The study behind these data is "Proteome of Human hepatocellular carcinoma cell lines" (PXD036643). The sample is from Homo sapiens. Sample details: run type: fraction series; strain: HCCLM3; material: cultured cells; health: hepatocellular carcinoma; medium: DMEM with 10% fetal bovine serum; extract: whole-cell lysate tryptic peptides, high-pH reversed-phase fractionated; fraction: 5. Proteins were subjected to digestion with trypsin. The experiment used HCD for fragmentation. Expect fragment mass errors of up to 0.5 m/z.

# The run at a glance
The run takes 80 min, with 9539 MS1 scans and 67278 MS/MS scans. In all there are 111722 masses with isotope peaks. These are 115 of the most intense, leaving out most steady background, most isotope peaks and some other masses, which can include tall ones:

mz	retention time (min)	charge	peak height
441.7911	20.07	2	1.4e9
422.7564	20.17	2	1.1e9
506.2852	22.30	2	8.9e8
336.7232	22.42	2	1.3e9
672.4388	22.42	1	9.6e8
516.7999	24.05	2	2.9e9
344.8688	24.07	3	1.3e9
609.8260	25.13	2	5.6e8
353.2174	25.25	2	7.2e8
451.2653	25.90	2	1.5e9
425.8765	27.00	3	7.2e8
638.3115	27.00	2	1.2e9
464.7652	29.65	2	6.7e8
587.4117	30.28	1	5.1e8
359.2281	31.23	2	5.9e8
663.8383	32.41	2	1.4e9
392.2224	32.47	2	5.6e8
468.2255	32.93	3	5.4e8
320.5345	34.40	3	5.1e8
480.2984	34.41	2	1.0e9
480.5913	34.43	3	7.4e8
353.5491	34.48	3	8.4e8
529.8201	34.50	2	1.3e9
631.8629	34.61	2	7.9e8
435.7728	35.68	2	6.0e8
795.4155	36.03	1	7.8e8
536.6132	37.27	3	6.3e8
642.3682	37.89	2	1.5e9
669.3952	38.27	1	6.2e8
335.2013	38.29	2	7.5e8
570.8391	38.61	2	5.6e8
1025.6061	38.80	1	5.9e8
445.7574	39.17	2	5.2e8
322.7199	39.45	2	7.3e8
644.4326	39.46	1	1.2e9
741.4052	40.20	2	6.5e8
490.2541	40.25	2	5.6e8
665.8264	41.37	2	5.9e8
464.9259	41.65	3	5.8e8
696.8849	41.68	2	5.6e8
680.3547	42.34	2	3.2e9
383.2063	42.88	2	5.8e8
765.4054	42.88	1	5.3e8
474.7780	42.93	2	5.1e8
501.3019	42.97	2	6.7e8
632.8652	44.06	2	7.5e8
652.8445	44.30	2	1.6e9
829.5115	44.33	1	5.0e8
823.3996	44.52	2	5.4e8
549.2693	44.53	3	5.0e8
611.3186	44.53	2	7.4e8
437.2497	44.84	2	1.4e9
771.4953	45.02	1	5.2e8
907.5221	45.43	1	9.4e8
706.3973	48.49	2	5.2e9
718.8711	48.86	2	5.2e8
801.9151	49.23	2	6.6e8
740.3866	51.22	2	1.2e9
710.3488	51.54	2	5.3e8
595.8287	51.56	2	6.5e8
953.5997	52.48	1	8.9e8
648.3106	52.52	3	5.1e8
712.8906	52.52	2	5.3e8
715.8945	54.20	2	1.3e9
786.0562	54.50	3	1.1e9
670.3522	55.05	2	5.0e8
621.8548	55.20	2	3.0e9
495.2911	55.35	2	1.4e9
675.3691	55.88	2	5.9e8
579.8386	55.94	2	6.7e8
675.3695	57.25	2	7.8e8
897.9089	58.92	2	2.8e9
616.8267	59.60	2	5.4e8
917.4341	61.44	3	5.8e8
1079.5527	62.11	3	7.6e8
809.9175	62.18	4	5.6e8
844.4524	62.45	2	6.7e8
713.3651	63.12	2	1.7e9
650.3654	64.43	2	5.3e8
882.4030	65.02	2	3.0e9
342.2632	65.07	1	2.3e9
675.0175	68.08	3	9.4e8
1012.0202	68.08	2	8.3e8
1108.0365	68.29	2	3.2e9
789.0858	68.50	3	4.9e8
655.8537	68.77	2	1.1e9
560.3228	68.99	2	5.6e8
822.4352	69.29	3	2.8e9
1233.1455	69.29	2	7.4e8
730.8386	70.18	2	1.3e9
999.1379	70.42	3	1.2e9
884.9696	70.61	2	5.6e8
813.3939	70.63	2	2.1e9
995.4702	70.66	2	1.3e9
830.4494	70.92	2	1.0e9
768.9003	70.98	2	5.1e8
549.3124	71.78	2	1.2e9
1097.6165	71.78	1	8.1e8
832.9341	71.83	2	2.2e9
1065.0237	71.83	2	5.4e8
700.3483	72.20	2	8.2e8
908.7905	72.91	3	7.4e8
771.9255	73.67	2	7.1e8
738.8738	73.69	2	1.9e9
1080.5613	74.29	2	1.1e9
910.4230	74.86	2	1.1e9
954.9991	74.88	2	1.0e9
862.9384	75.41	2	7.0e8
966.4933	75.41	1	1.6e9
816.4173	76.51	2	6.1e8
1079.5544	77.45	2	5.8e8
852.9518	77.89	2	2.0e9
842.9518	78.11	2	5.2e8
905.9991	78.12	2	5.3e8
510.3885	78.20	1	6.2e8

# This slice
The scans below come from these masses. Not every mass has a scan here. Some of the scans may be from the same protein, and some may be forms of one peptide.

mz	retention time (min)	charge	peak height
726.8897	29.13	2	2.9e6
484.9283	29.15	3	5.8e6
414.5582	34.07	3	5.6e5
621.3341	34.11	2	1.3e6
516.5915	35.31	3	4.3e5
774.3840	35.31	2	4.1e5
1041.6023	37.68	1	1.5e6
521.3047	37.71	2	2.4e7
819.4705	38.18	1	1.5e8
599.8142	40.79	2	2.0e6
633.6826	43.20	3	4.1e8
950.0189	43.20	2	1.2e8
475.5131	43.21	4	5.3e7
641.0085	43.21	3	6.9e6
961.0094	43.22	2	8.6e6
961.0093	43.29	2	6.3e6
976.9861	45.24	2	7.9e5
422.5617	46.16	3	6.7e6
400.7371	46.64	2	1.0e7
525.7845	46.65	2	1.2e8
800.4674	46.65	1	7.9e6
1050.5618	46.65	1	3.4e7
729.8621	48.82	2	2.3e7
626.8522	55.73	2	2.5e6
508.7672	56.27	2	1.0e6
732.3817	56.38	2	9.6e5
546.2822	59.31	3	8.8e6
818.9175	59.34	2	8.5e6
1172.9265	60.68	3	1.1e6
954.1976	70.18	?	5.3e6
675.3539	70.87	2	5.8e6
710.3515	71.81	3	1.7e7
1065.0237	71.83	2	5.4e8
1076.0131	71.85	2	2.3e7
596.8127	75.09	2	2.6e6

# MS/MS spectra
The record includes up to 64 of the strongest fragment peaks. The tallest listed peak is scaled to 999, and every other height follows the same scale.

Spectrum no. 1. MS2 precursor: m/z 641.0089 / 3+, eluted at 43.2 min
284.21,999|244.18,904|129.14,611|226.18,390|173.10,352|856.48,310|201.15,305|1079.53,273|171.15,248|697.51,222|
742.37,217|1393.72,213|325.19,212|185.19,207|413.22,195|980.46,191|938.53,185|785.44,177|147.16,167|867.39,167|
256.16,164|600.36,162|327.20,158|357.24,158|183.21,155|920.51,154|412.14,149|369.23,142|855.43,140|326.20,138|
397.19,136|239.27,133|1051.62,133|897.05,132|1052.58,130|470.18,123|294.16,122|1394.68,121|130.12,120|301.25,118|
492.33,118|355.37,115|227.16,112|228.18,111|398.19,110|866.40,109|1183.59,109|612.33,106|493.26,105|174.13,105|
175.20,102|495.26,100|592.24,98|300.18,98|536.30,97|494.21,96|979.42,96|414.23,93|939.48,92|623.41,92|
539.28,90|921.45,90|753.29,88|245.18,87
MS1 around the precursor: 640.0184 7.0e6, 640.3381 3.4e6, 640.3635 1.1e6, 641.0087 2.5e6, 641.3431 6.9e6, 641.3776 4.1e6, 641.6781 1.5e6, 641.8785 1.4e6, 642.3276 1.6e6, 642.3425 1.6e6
Proposed sequence: no reliable match

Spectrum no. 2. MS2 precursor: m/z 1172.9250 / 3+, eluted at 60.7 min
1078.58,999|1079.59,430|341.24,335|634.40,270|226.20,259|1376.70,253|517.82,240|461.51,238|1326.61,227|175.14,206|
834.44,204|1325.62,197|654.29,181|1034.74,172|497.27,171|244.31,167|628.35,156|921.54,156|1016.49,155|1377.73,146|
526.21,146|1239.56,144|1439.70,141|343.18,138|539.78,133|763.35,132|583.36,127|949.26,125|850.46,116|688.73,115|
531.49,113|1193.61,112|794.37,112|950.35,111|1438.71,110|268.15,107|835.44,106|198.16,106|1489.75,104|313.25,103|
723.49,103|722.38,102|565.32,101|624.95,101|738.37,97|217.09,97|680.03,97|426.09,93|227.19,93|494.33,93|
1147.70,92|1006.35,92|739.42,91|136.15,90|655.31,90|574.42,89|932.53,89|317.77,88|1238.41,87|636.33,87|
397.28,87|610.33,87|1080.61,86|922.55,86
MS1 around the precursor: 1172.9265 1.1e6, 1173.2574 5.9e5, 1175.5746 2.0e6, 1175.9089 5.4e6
Proposed sequence: KPGYHAPVALLNDIPQSTEQYDPFAEHRPPK isolated at M+1 - 90%
Protein: Splicing factor 3B subunit 1 (SF3B1, O75533)
Explained peaks:
136.15 immonium Y
198.16 a2+
226.20 b2+
244.31 y2+
317.77 y5++
341.24 y3+
461.51 b9++
497.27 y4+
517.82 b10++
539.78 y9++
565.32 b5-H2O+
574.42 b11++
583.36 b5+
634.40 y5+
636.33 b6-H2O+
654.29 b6+
655.31 b6+ isotope
763.35 y6+
834.44 y7+
835.44 y7+ isotope
850.46 b8+
921.54 b9+
922.55 b9+ isotope
1034.74 b10+
1078.58 y9+
1079.59 y9+ isotope
1147.70 b11+
1193.61 y10+
1376.70 b13+
1377.73 b13+ isotope
1489.75 b14+

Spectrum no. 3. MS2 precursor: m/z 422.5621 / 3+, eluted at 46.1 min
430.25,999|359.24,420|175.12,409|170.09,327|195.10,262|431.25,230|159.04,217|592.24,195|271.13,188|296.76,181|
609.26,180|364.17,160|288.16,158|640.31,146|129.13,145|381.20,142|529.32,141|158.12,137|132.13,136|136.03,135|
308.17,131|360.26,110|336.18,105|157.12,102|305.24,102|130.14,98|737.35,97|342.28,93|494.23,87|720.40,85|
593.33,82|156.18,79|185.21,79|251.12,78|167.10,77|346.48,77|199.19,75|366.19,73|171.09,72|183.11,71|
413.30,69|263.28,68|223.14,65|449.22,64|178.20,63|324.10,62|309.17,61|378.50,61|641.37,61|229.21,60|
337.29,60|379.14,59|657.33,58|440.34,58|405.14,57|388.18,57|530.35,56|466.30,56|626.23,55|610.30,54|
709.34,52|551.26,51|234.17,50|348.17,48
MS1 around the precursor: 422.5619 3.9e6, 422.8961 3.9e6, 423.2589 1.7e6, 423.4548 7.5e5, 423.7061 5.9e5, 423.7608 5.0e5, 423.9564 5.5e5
Proposed sequence: WGHLDQVAALR - 99%
Protein: Liver carboxylesterase 1 (CES1, P23141)
Explained peaks:
157.12 y1-H2O+
158.12 y1-NH3+
159.04 immonium W
175.12 y1+
271.13 y2-NH3+
288.16 y2+
305.24 b5++
359.24 y3+
360.26 y3+ isotope
381.20 b3+
430.25 y4+
431.25 y4+ isotope
494.23 b4+
529.32 y5+
530.35 y5+ isotope
609.26 b5+
610.30 b5+ isotope
657.33 y6+
737.35 b6+

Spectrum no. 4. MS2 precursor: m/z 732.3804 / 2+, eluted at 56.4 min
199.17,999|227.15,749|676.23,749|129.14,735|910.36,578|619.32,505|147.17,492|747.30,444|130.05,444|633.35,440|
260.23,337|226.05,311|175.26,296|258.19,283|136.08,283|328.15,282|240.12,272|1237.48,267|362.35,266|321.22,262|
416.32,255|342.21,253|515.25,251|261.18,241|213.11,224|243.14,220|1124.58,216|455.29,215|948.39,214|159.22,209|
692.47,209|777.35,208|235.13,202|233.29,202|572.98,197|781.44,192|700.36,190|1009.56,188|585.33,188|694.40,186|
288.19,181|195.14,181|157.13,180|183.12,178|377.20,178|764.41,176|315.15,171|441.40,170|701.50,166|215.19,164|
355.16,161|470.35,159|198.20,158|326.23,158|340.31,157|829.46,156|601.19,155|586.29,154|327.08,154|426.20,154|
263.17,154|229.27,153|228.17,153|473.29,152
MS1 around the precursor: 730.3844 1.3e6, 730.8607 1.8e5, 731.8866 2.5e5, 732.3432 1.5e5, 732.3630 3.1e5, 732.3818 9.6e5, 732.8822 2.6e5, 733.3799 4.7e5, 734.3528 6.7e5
Proposed sequence: LLLDVYAGPC(cam)SQK - 99%
Protein: Dipeptidyl peptidase 4 (DPP4, P27487)
Explained peaks:
129.14 y1-H2O+
136.08 immonium Y
147.17 y1+
199.17 a2+
227.15 b2+
258.19 y2-NH3+
340.31 b3+
362.35 y3+
455.29 b4+
601.19 y5-H2O+
619.32 y5+
676.23 y6+
747.30 y7+
910.36 y8+
1009.56 y9+
1124.58 y10+
1237.48 y11+

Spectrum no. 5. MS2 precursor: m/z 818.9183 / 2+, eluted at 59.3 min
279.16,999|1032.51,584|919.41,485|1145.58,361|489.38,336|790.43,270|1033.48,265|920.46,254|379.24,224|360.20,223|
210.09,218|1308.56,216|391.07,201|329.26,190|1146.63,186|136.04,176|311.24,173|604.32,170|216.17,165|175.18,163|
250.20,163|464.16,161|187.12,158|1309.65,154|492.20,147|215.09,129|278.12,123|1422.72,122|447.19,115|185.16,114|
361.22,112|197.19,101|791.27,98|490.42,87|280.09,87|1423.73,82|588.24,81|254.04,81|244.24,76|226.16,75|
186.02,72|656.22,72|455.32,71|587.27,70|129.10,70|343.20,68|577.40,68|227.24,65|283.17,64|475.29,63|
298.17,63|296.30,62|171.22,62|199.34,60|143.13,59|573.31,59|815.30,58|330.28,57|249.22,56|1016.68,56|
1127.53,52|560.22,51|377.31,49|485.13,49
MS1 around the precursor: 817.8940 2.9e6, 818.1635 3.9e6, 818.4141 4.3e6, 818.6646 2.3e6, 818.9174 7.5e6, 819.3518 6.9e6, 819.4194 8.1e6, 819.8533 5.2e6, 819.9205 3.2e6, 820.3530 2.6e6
Proposed sequence: ITNYLLEWDEGKR - 99%
Protein: Fibronectin type III domain-containing protein 3B (FNDC3B, Q53EP0)
Explained peaks:
136.04 immonium Y
175.18 y1+
187.12 a2+
197.19 b2-H2O+
215.09 b2+
311.24 b3-H2O+
329.26 b3+
343.20 y3-NH3+
360.20 y3+
464.16 a4+
475.29 b4-NH3+
489.38 y4+
490.42 y4+ isotope
492.20 b4+
573.31 y9++
577.40 a5+
588.24 b5-NH3+
604.32 y5+
790.43 y6+
791.27 y6+ isotope
919.41 y7+
920.46 y7+ isotope
1032.51 y8+
1127.53 y9-H2O+
1145.58 y9+
1146.63 y9+ isotope
1308.56 y10+
1309.65 y10+ isotope
1422.72 y11+
1423.73 y11+ isotope

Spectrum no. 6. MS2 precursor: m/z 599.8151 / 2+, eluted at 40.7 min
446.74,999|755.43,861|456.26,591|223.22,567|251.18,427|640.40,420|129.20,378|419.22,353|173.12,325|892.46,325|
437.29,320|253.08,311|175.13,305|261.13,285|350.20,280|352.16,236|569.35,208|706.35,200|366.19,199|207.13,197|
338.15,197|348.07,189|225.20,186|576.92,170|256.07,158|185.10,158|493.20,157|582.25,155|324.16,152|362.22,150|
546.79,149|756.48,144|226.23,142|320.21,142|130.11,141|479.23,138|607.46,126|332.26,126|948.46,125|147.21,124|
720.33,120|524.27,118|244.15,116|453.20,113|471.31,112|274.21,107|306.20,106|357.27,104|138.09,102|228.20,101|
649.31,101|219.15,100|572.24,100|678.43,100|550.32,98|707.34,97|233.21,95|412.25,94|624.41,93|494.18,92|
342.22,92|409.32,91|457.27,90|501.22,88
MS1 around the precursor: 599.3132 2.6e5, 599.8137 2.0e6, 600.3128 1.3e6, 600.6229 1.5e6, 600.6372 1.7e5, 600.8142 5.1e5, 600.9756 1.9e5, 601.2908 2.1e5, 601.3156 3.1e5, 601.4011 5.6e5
Proposed sequence: HLDIAGVMTNK - 99%
Protein: Cytosol aminopeptidase (LAP3, P28838)
Explained peaks:
129.20 y1-H2O+
147.21 y1+
223.22 a2+
233.21 b2-H2O+
244.15 y2-NH3+
251.18 b2+
261.13 y2+
338.15 a3+
348.07 b3-H2O+
362.22 y3+
366.19 b3+
419.22 b8++
479.23 b4+
493.20 y4+
550.32 b5+
607.46 b6+
649.31 y6+
706.35 b7+
707.34 b7+ isotope
720.33 y7+
948.46 y9+

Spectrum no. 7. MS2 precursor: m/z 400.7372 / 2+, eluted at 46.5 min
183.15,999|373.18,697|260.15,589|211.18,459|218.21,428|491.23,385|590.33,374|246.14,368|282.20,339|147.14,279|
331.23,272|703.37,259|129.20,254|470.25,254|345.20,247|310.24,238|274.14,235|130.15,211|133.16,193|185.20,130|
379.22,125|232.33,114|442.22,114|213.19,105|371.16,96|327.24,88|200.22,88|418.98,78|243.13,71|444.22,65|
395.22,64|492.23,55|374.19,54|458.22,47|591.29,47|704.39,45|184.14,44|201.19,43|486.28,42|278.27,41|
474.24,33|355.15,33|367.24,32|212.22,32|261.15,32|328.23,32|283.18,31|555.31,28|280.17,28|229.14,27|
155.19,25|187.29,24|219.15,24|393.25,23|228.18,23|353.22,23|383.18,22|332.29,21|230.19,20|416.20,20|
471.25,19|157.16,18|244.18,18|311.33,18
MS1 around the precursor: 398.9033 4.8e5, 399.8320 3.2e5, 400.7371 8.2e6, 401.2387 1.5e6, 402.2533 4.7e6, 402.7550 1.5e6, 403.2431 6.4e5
Proposed sequence: PLVC(cam)IAK - 99%
Protein: Liver carboxylesterase 1 (CES1, P23141)
Explained peaks:
129.20 y1-H2O+
147.14 y1+
183.15 a2+
200.22 y2-H2O+
211.18 b2+
218.21 y2+
246.14 y4++
282.20 a3+
310.24 b3+
331.23 y3+
442.22 a4+
470.25 b4+
471.25 b4+ isotope
474.24 y4-NH3+
491.23 y4+
492.23 y4+ isotope
555.31 a5+
590.33 y5+
591.29 y5+ isotope
703.37 y6+
704.39 y6+ isotope

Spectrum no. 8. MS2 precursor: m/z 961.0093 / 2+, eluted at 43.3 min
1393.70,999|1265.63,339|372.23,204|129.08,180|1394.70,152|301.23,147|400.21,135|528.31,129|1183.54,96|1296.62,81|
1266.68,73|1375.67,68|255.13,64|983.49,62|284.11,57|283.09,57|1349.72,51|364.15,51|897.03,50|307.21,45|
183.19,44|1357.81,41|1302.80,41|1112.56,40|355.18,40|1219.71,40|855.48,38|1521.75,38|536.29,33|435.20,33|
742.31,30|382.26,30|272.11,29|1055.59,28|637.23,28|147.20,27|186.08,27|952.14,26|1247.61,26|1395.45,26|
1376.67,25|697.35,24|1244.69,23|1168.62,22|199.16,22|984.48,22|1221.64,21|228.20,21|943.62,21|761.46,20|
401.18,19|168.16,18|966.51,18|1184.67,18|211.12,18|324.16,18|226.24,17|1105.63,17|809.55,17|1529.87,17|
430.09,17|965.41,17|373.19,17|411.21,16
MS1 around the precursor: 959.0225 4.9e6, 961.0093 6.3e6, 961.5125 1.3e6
Proposed sequence: not identified

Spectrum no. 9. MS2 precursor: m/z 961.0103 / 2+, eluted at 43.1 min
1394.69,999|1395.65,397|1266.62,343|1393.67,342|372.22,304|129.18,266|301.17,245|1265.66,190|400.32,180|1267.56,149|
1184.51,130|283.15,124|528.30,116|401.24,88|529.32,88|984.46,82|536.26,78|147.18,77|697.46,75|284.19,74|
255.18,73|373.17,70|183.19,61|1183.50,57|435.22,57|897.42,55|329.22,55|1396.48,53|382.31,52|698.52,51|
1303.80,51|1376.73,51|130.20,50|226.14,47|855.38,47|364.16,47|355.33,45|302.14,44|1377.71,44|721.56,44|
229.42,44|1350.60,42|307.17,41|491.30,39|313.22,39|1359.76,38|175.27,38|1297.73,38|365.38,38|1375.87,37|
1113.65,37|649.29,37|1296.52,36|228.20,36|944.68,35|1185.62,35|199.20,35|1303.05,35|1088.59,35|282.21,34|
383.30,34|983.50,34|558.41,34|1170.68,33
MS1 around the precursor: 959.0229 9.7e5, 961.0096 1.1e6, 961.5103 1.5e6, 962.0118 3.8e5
Proposed sequence: KGDVKPLAEQIAITAGC(cam)K plus a sodium ion in place of a proton (+21.982 Da), site not determined - 90%
Protein: Liver carboxylesterase 1 (CES1, P23141)
Explained peaks:
129.18 y1-H2O+
147.18 y1+
283.15 b3-H2O+
301.17 b3+
307.17 y2+
364.16 y3+
372.22 a4+
382.31 b4-H2O+
400.32 b4+
435.22 y4+
528.30 b5+
536.26 y5+
649.29 y6+
697.46 y13++
721.56 b7-NH3+
1088.59 b10+
1183.50 y11+
1184.51 b11-NH3+
1185.62 b11-NH3+ isotope
1376.73 y13-NH3+
1377.71 y13-NH3+ isotope
1393.67 y13+

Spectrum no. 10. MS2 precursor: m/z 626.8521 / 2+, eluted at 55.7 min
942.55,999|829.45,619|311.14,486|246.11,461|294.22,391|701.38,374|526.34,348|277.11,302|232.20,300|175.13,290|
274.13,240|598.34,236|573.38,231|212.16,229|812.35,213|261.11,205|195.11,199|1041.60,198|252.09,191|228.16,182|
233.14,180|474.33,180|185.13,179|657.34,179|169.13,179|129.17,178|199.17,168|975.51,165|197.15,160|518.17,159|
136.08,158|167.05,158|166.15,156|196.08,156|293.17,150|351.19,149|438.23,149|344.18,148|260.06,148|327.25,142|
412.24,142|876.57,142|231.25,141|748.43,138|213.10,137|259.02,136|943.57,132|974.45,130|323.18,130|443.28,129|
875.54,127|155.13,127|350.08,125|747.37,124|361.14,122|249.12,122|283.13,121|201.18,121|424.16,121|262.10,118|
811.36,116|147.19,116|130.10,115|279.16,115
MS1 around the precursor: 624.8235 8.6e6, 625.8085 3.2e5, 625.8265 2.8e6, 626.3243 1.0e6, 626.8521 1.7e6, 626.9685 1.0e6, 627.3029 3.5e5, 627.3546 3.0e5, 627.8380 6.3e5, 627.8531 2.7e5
Proposed sequence: NPVLQQVLEGR - 99%
Protein: Gasdermin-E (GSDME, O60443)
Explained peaks:
175.13 y1+
195.11 b2-NH3+
212.16 b2+
232.20 y2+
283.13 a3+
293.17 b3-H2O+
294.22 b3-NH3+
311.14 b3+
344.18 y3-NH3+
351.19 y6++
361.14 y3+
424.16 b4+
474.33 y4+
573.38 y5+
701.38 y6+
829.45 y7+
875.54 b8-NH3+
942.55 y8+
943.57 y8+ isotope
1041.60 y9+

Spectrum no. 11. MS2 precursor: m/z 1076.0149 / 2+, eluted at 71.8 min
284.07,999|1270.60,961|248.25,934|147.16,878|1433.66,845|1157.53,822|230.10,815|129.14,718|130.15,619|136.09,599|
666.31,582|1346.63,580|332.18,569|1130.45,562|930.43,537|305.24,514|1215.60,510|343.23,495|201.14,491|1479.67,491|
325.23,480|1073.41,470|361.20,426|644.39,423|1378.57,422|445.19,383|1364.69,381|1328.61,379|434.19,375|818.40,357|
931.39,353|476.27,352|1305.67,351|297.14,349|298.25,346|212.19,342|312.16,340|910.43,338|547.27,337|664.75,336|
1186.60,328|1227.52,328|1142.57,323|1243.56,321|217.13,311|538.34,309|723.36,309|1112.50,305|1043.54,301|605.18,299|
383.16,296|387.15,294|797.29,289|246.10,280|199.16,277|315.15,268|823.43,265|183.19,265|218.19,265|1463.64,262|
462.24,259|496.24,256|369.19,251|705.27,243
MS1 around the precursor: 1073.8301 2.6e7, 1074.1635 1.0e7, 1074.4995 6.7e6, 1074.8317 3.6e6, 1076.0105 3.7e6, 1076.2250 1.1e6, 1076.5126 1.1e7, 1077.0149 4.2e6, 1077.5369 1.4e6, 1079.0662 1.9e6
Proposed sequence: no reliable match

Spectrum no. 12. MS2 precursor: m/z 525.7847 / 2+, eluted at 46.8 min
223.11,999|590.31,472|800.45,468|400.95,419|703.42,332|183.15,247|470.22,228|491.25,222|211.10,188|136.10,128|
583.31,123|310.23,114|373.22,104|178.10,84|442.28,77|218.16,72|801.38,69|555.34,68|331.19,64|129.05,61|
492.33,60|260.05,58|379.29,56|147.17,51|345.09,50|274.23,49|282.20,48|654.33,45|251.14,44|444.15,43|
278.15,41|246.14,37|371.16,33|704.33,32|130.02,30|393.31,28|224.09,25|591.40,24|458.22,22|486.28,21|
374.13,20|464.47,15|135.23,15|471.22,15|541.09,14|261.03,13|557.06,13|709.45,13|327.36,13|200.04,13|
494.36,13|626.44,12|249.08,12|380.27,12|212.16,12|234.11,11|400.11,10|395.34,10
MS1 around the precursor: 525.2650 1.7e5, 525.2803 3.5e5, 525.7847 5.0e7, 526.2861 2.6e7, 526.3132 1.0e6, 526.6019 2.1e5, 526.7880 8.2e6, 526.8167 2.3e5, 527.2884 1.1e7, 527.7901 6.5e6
Against scan 7, the neutral mass is about 250.10 Da heavier. The two peak together, so the shorter may have broken off the longer in the ion source. The peaks in common include scan 7's y1+, y2+, y3+, y4+, y4++, y5+ and y6+.
Proposed sequence: SYPLVC(cam)IAK - 99%
Protein: Liver carboxylesterase 1 (CES1, P23141)
Explained peaks:
129.05 y1-H2O+
136.10 immonium Y
147.17 y1+
218.16 y2+
223.11 a2+
246.14 y4++
251.14 b2+
331.19 y3+
400.95 y7++
491.25 y4+
492.33 y4+ isotope
590.31 y5+
591.40 y5+ isotope
703.42 y6+
704.33 y6+ isotope
800.45 y7+
801.38 y7+ isotope

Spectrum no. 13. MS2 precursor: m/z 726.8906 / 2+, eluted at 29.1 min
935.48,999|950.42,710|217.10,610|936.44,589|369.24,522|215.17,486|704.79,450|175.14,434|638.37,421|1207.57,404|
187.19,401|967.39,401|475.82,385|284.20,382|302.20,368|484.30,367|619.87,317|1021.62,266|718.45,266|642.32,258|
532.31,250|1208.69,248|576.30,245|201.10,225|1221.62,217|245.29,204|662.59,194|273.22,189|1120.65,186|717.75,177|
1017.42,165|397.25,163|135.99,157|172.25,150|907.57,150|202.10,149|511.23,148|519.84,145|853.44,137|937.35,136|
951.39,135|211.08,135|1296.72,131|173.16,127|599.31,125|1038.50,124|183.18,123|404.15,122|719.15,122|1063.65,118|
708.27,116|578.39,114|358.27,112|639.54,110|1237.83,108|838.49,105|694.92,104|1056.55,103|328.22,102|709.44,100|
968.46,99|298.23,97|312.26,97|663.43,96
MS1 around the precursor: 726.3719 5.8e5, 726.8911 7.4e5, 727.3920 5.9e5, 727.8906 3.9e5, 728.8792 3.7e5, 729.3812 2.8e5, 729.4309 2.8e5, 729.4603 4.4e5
Proposed sequence: TLSIAPGQC(cam)RPPR - 99%
Protein: Fibronectin type III domain-containing protein 3B (FNDC3B, Q53EP0)
Explained peaks:
175.14 y1+
187.19 a2+
215.17 b2+
284.20 b3-H2O+
302.20 b3+
369.24 y3+
397.25 b4-H2O+
484.30 y8++
519.84 y9++
576.30 y10++
619.87 y11++
717.75 prec-H2O++
853.44 y7-NH3+
967.39 y8+
968.46 y8+ isotope
1038.50 y9+
1056.55 a10+
1221.62 y11-NH3+

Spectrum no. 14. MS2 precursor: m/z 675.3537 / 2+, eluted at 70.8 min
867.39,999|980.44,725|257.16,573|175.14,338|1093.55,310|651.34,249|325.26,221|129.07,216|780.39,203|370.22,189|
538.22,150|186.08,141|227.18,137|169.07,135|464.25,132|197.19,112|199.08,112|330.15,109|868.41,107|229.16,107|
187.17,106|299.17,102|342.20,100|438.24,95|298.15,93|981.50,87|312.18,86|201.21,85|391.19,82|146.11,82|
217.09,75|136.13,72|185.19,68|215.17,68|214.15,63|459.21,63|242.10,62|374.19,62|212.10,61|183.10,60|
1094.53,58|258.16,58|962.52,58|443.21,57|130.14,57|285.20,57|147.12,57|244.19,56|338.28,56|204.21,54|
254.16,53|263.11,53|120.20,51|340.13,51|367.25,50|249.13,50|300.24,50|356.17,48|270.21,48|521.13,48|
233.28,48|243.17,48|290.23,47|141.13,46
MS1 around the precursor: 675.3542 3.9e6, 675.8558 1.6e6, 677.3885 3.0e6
Proposed sequence: AGQLLSELFTN(deam)R - 75%; else AGQLISELFTN(deam)R - 20%
Mass alone cannot separate the I and L versions.
Protein: Liver carboxylesterase 1 (CES1, P23141) (or a close relative)
Explained peaks (best match):
120.20 immonium F
129.07 b2+
175.14 y1+
229.16 a3+
257.16 b3+
290.23 y2+
342.20 a4+
370.22 b4+
374.19 y3-NH3+
391.19 y3+
521.13 y4-NH3+
538.22 y4+
651.34 y5+
780.39 y6+
867.39 y7+
868.41 y7+ isotope
962.52 y8-H2O+
980.44 y8+
981.50 y8+ isotope
1093.55 y9+
1094.53 y9+ isotope

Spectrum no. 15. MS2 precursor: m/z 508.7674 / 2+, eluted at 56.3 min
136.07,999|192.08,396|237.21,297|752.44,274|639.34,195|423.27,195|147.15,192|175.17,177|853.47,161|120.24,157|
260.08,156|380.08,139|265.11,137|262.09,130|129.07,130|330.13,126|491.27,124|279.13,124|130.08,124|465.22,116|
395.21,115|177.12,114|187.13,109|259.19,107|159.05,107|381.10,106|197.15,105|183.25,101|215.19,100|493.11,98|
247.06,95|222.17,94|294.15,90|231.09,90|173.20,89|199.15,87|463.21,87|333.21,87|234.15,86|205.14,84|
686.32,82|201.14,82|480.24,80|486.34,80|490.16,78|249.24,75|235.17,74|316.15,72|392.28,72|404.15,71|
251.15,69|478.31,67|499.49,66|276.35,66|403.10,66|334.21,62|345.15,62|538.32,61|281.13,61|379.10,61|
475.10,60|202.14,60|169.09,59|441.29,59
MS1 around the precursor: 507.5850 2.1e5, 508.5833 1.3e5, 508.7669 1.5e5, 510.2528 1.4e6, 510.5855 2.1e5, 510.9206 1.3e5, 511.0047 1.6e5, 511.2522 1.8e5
Proposed sequence: YTLTDYLK - 99%
Protein: Dipeptidyl peptidase 4 (DPP4, P27487)
Explained peaks:
129.07 y1-H2O+
147.15 y1+
237.21 a2+
247.06 b2-H2O+
260.08 y2+
265.11 b2+
423.27 y3+
538.32 y4+
639.34 y5+
752.44 y6+
853.47 y7+

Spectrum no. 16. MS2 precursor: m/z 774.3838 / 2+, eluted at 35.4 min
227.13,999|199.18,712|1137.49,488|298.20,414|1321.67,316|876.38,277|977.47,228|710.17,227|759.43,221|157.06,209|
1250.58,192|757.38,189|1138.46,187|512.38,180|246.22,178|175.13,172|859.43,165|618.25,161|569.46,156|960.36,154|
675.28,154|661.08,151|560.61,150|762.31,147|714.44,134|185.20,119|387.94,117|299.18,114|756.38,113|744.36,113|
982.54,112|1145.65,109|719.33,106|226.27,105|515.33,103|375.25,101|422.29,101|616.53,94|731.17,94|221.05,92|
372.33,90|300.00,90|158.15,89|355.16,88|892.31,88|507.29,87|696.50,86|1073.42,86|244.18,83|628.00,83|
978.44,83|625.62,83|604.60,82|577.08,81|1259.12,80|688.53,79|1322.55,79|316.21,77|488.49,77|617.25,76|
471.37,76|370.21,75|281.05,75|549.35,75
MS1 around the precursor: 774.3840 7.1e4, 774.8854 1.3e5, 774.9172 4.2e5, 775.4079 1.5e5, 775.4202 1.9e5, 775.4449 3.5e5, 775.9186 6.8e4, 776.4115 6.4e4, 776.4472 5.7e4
Proposed sequence: ILAIC(cam)TNSYHEAR - 99%
Protein: Tetratricopeptide repeat protein 12 (TTC12, Q9H892)
Explained peaks:
157.06 y1-H2O+
175.13 y1+
199.18 a2+
227.13 b2+
246.22 y2+
298.20 b3+
375.25 y3+
512.38 y4+
569.46 y9++
675.28 y5+
744.36 y6-H2O+
762.31 y6+
876.38 y7+
977.47 y8+
978.44 y8+ isotope
1137.49 y9+
1138.46 y9+ isotope
1250.58 y10+
1321.67 y11+
1322.55 y11+ isotope

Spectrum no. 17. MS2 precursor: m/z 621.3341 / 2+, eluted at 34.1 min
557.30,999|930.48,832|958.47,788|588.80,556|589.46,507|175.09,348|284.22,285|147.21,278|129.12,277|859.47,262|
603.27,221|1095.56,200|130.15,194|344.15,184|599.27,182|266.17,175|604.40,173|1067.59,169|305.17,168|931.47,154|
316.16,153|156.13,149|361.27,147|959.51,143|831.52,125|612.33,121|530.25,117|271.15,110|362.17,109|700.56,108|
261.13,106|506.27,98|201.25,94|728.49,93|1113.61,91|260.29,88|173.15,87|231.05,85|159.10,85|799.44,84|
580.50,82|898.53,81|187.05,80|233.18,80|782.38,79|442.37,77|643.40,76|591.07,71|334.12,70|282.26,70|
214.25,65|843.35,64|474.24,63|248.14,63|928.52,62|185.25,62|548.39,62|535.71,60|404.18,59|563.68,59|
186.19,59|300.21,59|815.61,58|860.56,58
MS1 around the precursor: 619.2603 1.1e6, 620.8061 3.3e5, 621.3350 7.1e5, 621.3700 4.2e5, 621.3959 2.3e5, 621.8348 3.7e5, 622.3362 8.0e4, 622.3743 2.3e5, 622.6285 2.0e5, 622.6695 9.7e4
Proposed sequence: DDLVRPYVHK - 99%
Protein: Splicing factor 3B subunit 1 (SF3B1, O75533)
Explained peaks:
129.12 y1-H2O+
147.21 y1+
231.05 b2+
266.17 y2-H2O+
284.22 y2+
300.21 b5++
316.16 a3+
344.15 b3+
506.27 y8++
548.39 b9++
599.27 b5+
612.33 prec-H2O++
643.40 y5+
782.38 y6-NH3+
799.44 y6+
859.47 b7+
860.56 b7+ isotope
898.53 y7+
930.48 a8+
958.47 b8+
959.51 b8+ isotope
1067.59 a9+
1095.56 b9+

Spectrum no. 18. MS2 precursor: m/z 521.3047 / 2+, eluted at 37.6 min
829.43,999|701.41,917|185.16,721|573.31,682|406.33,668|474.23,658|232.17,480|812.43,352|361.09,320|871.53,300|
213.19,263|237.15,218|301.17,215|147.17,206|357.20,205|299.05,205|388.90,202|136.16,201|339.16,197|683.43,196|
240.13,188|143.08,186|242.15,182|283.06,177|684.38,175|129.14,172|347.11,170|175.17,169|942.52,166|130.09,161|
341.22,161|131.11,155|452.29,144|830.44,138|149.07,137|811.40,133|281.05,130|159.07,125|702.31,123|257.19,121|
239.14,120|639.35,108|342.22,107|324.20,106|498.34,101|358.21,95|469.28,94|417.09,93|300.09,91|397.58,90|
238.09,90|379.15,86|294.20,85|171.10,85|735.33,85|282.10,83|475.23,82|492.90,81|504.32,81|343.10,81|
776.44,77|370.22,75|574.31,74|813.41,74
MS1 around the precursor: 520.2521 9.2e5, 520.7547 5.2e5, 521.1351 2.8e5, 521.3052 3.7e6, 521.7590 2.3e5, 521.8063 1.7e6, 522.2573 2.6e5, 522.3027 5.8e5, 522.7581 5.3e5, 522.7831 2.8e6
Against scan 10, the neutral mass is about 211.09 Da lighter. Recurring here: that scan's y1+, y2+, y3+, y4+, y5+, y6+, y7+ and y8+. Moved by the same mass: that scan's b4+ to 213.19 (b2+ here).
Proposed sequence: VLQQVLEGR - 99%
Protein: Gasdermin-E (GSDME, O60443)
Explained peaks:
175.17 y1+
185.16 a2+
213.19 b2+
232.17 y2+
324.20 b3-NH3+
341.22 b3+
361.09 y3+
406.33 y7-H2O++
452.29 b4-NH3+
469.28 b4+
474.23 y4+
475.23 y4+ isotope
573.31 y5+
574.31 y5+ isotope
701.41 y6+
702.31 y6+ isotope
811.40 y7-H2O+
812.43 y7-NH3+
813.41 y7-NH3+ isotope
829.43 y7+
830.44 y7+ isotope
942.52 y8+

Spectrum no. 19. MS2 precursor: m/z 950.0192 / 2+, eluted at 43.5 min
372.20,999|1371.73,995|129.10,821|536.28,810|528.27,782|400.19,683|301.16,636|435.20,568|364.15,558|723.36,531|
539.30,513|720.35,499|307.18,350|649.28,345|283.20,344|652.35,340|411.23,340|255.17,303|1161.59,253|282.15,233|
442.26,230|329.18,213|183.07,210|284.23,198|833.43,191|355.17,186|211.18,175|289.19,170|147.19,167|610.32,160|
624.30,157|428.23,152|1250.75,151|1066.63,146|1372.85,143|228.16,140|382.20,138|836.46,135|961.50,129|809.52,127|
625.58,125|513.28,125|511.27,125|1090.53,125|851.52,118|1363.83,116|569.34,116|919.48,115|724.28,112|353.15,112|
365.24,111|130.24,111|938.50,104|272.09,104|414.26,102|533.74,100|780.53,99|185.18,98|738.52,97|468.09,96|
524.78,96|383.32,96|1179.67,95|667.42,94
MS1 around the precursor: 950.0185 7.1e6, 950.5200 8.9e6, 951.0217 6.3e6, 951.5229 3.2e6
Against scan 9, the neutral mass is about 21.98 Da lighter. Recurring here: that scan's b4+, b5+, y1+, y2+, y3+, y4+, y5+ and y6+. Shifted by that mass: scan 9's b10+ to 1066.63, y11+ to 1161.59, y13+ to 1371.73.
Proposed sequence: KGDVKPLAEQIAITAGC(cam)K - 99%
Protein: Liver carboxylesterase 1 (CES1, P23141)
Explained peaks:
129.10 y1-H2O+
147.19 y1+
283.20 b3-H2O+
289.19 y2-H2O+
301.16 b3+
307.18 y2+
364.15 y3+
365.24 y3+ isotope
372.20 a4+
382.20 b4-H2O+
400.19 b4+
435.20 y4+
511.27 b5-NH3+
528.27 b5+
533.74 b10++
536.28 y5+
649.28 y6+
720.35 y7+
738.52 b7+
809.52 b8+
833.43 y8+
938.50 b9+
961.50 y9+
1066.63 b10+
1090.53 y10+
1161.59 y11+
1179.67 b11+
1250.75 b12+
1363.83 b13+
1371.73 y13+
1372.85 y13+ isotope

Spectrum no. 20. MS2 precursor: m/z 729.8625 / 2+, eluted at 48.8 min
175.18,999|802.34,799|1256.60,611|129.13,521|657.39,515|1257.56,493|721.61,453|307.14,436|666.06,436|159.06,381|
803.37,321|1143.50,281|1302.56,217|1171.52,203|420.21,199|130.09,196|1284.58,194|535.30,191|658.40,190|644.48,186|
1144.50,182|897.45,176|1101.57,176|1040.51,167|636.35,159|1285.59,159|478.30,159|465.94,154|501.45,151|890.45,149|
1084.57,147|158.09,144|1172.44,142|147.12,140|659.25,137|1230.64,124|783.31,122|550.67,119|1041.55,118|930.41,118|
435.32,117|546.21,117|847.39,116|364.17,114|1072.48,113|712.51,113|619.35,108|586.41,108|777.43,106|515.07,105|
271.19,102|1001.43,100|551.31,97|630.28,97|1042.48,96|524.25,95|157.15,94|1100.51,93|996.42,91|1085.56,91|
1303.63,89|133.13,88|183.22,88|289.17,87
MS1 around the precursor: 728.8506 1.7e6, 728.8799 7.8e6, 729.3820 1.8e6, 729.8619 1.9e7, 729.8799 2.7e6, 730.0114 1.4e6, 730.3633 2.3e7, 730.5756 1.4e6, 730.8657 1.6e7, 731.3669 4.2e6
Relative to scan 3, the neutral mass is about 193.05 Da heavier. Shared peaks include scan 3's y1+ and y6+. Shifted by that mass: scan 3's b5+ to 802.34 (b7+ here), b6+ to 930.41 (b8+ here).
Proposed sequence: GNWGHLDQVAALR, carrying a sodium ion in place of a proton (+21.982 Da) at an undetermined site - 90%
Protein: Liver carboxylesterase 1 (CES1, P23141)
Explained peaks:
157.15 y1-H2O+
158.09 y1-NH3+
159.06 immonium W
175.18 y1+
271.19 y2-NH3+
524.25 a5+
551.31 y10++
586.41 b11++
644.48 y11++
657.39 y6+
658.40 y6+ isotope
802.34 b7+
803.37 b7+ isotope
890.45 y8-NH3+
930.41 b8+
1001.43 a9+
1072.48 a10+
1084.57 y10-NH3+
1085.56 y10-NH3+ isotope
1100.51 b10+
1101.57 y10+
1143.50 a11+
1171.52 b11+
1172.44 b11+ isotope
1284.58 b12+
1285.59 b12+ isotope

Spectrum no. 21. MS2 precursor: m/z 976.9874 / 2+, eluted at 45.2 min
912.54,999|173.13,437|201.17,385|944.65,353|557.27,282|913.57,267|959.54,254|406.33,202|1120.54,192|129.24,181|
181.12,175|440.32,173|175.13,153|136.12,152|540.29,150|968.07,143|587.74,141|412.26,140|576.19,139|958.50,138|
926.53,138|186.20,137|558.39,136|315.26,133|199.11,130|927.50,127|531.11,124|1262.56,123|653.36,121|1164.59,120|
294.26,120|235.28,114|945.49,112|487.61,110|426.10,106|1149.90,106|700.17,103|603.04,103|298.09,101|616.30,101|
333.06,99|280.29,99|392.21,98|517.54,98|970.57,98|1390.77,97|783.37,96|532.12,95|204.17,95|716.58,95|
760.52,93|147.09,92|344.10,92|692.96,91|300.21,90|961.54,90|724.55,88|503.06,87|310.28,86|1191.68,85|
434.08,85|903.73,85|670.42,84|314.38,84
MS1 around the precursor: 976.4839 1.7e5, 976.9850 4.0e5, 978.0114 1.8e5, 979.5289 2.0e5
Proposed sequence: unidentified

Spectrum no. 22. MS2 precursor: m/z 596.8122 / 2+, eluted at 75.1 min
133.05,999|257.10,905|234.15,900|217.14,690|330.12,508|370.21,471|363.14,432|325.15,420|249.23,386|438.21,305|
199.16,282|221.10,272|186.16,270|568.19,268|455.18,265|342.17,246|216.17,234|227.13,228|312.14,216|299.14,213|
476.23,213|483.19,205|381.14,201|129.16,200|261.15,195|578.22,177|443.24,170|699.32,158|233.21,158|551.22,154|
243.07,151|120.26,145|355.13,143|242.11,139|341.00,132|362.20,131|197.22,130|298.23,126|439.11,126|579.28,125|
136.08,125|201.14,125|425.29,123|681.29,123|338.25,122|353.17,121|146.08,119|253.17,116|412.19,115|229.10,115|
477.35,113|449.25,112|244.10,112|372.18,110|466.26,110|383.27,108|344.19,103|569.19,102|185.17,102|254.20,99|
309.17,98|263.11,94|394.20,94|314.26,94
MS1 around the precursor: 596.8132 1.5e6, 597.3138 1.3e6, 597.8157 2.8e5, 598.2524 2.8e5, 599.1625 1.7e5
Proposed sequence: AGQLLSELFTN - 80%; else AGQLISELFTN - 20%
Mass alone cannot separate the I and L versions.
Protein: Liver carboxylesterase 1 (CES1, P23141) (or a close relative)
Explained peaks (best match):
129.16 b2+
133.05 y1+
229.10 a3+
234.15 y2+
257.10 b3+
342.17 a4+
353.17 b4-NH3+
363.14 y3-H2O+
370.21 b4+
381.14 y3+
466.26 b5-NH3+
476.23 y4-H2O+
483.19 b5+
699.32 b7+

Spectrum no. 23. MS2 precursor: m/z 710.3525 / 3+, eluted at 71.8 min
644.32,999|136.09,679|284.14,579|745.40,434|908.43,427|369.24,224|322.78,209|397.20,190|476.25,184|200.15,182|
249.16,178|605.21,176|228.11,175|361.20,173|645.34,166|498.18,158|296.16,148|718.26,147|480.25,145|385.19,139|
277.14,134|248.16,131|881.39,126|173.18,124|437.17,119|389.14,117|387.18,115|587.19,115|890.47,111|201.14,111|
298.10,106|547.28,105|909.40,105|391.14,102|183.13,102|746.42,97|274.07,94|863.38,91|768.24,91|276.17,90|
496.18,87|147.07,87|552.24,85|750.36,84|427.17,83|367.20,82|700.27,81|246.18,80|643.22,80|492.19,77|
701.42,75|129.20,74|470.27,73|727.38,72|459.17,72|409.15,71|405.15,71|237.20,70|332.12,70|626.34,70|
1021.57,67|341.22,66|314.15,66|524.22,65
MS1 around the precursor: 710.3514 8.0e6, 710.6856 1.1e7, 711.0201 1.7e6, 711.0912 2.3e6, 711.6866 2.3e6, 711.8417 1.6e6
Proposed sequence: LSEDC(cam)LYLNIYTPADLTK - 99%
Protein: Liver carboxylesterase 1 (CES1, P23141) (or a close relative)
Explained peaks:
129.20 y1-H2O+
136.09 immonium Y
147.07 y1+
173.18 a2+
183.13 b2-H2O+
248.16 y2+
322.78 y6++
361.20 y3+
427.17 b4-H2O+
459.17 y4-NH3+
476.25 y4+
547.28 y5+
587.19 b5-H2O+
605.21 b5+
626.34 y6-H2O+
644.32 y6+
645.34 y6+ isotope
700.27 b6-H2O+
718.26 b6+
727.38 y7-H2O+
745.40 y7+
746.42 y7+ isotope
863.38 b7-H2O+
881.39 b7+
890.47 y8-H2O+
908.43 y8+
909.40 y8+ isotope
1021.57 y9+

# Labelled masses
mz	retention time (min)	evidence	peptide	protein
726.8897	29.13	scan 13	TLSIAPGQC(cam)RPPR	FNDC3B
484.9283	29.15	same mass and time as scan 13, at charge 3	TLSIAPGQC(cam)RPPR	FNDC3B
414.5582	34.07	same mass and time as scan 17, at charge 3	DDLVRPYVHK	SF3B1
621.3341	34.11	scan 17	DDLVRPYVHK	SF3B1
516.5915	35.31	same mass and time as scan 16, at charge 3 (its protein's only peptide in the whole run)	ILAIC(cam)TNSYHEAR	TTC12 (rests on one peptide)
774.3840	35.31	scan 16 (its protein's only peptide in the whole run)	ILAIC(cam)TNSYHEAR	TTC12 (rests on one peptide)
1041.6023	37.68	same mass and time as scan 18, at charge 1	VLQQVLEGR	GSDME
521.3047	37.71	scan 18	VLQQVLEGR	GSDME
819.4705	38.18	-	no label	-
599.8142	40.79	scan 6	HLDIAGVMTNK	LAP3
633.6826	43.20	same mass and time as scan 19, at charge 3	KGDVKPLAEQIAITAGC(cam)K	CES1
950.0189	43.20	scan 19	KGDVKPLAEQIAITAGC(cam)K	CES1
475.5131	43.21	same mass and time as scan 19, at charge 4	KGDVKPLAEQIAITAGC(cam)K	CES1
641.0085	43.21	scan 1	no label	-
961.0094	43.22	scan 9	KGDVKPLAEQIAITAGC(cam)K with a sodium ion in place of a proton (+21.982 Da) (unlocalised)	CES1
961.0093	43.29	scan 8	no label	-
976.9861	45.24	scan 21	no label	-
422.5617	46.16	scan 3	WGHLDQVAALR	CES1
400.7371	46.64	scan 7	PLVC(cam)IAK	CES1
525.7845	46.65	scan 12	SYPLVC(cam)IAK	CES1
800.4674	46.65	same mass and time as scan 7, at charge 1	PLVC(cam)IAK	CES1
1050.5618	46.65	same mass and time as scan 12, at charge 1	SYPLVC(cam)IAK	CES1
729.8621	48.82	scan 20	GNWGHLDQVAALR, carrying a sodium ion in place of a proton (+21.982 Da) at an undetermined site	CES1
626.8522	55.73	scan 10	NPVLQQVLEGR	GSDME
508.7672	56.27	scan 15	YTLTDYLK	DPP4
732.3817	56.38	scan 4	LLLDVYAGPC(cam)SQK	DPP4
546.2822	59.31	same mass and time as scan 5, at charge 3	ITNYLLEWDEGKR	FNDC3B
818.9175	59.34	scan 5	ITNYLLEWDEGKR	FNDC3B
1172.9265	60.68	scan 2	KPGYHAPVALLNDIPQSTEQYDPFAEHRPPK isolated at M+1	SF3B1
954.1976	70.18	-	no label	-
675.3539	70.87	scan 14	AGQLLSELFTN(deam)R (I or L uncertain)	CES1 (or a close relative)
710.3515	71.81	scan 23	LSEDC(cam)LYLNIYTPADLTK	CES1 (or a close relative)
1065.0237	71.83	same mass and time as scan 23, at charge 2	LSEDC(cam)LYLNIYTPADLTK	CES1 (or a close relative)
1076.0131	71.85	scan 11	no label	-
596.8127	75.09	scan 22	AGQLLSELFTN (I or L uncertain)	CES1 (or a close relative)

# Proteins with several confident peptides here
- Scans 2 and 17: 2 peptides of Splicing factor 3B subunit 1 (SF3B1, O75533). These scans cover residues 81-111 and 564-573 of its 1304 residues.
- Scans 3, 7, 9, 12, 14, 19, 20, 22 and 23: 8 peptides of Liver carboxylesterase 1 (CES1, P23141). These scans cover residues 93-104, 112-129, 187-199, 258-275 and 385-393 of its 567 residues. 3 of the peptides could also come from a close relative.
- Scans 4 and 15: 2 peptides of Dipeptidyl peptidase 4 (DPP4, P27487). These scans cover residues 43-50 and 542-554 of its 766 residues.
- Scans 5 and 13: 2 peptides of Fibronectin type III domain-containing protein 3B (FNDC3B, Q53EP0). These scans cover residues 409-421 and 666-678 of its 1204 residues.
- Scans 10 and 18: 2 peptides of Gasdermin-E (GSDME, O60443). These scans cover residues 141-151 of its 496 residues.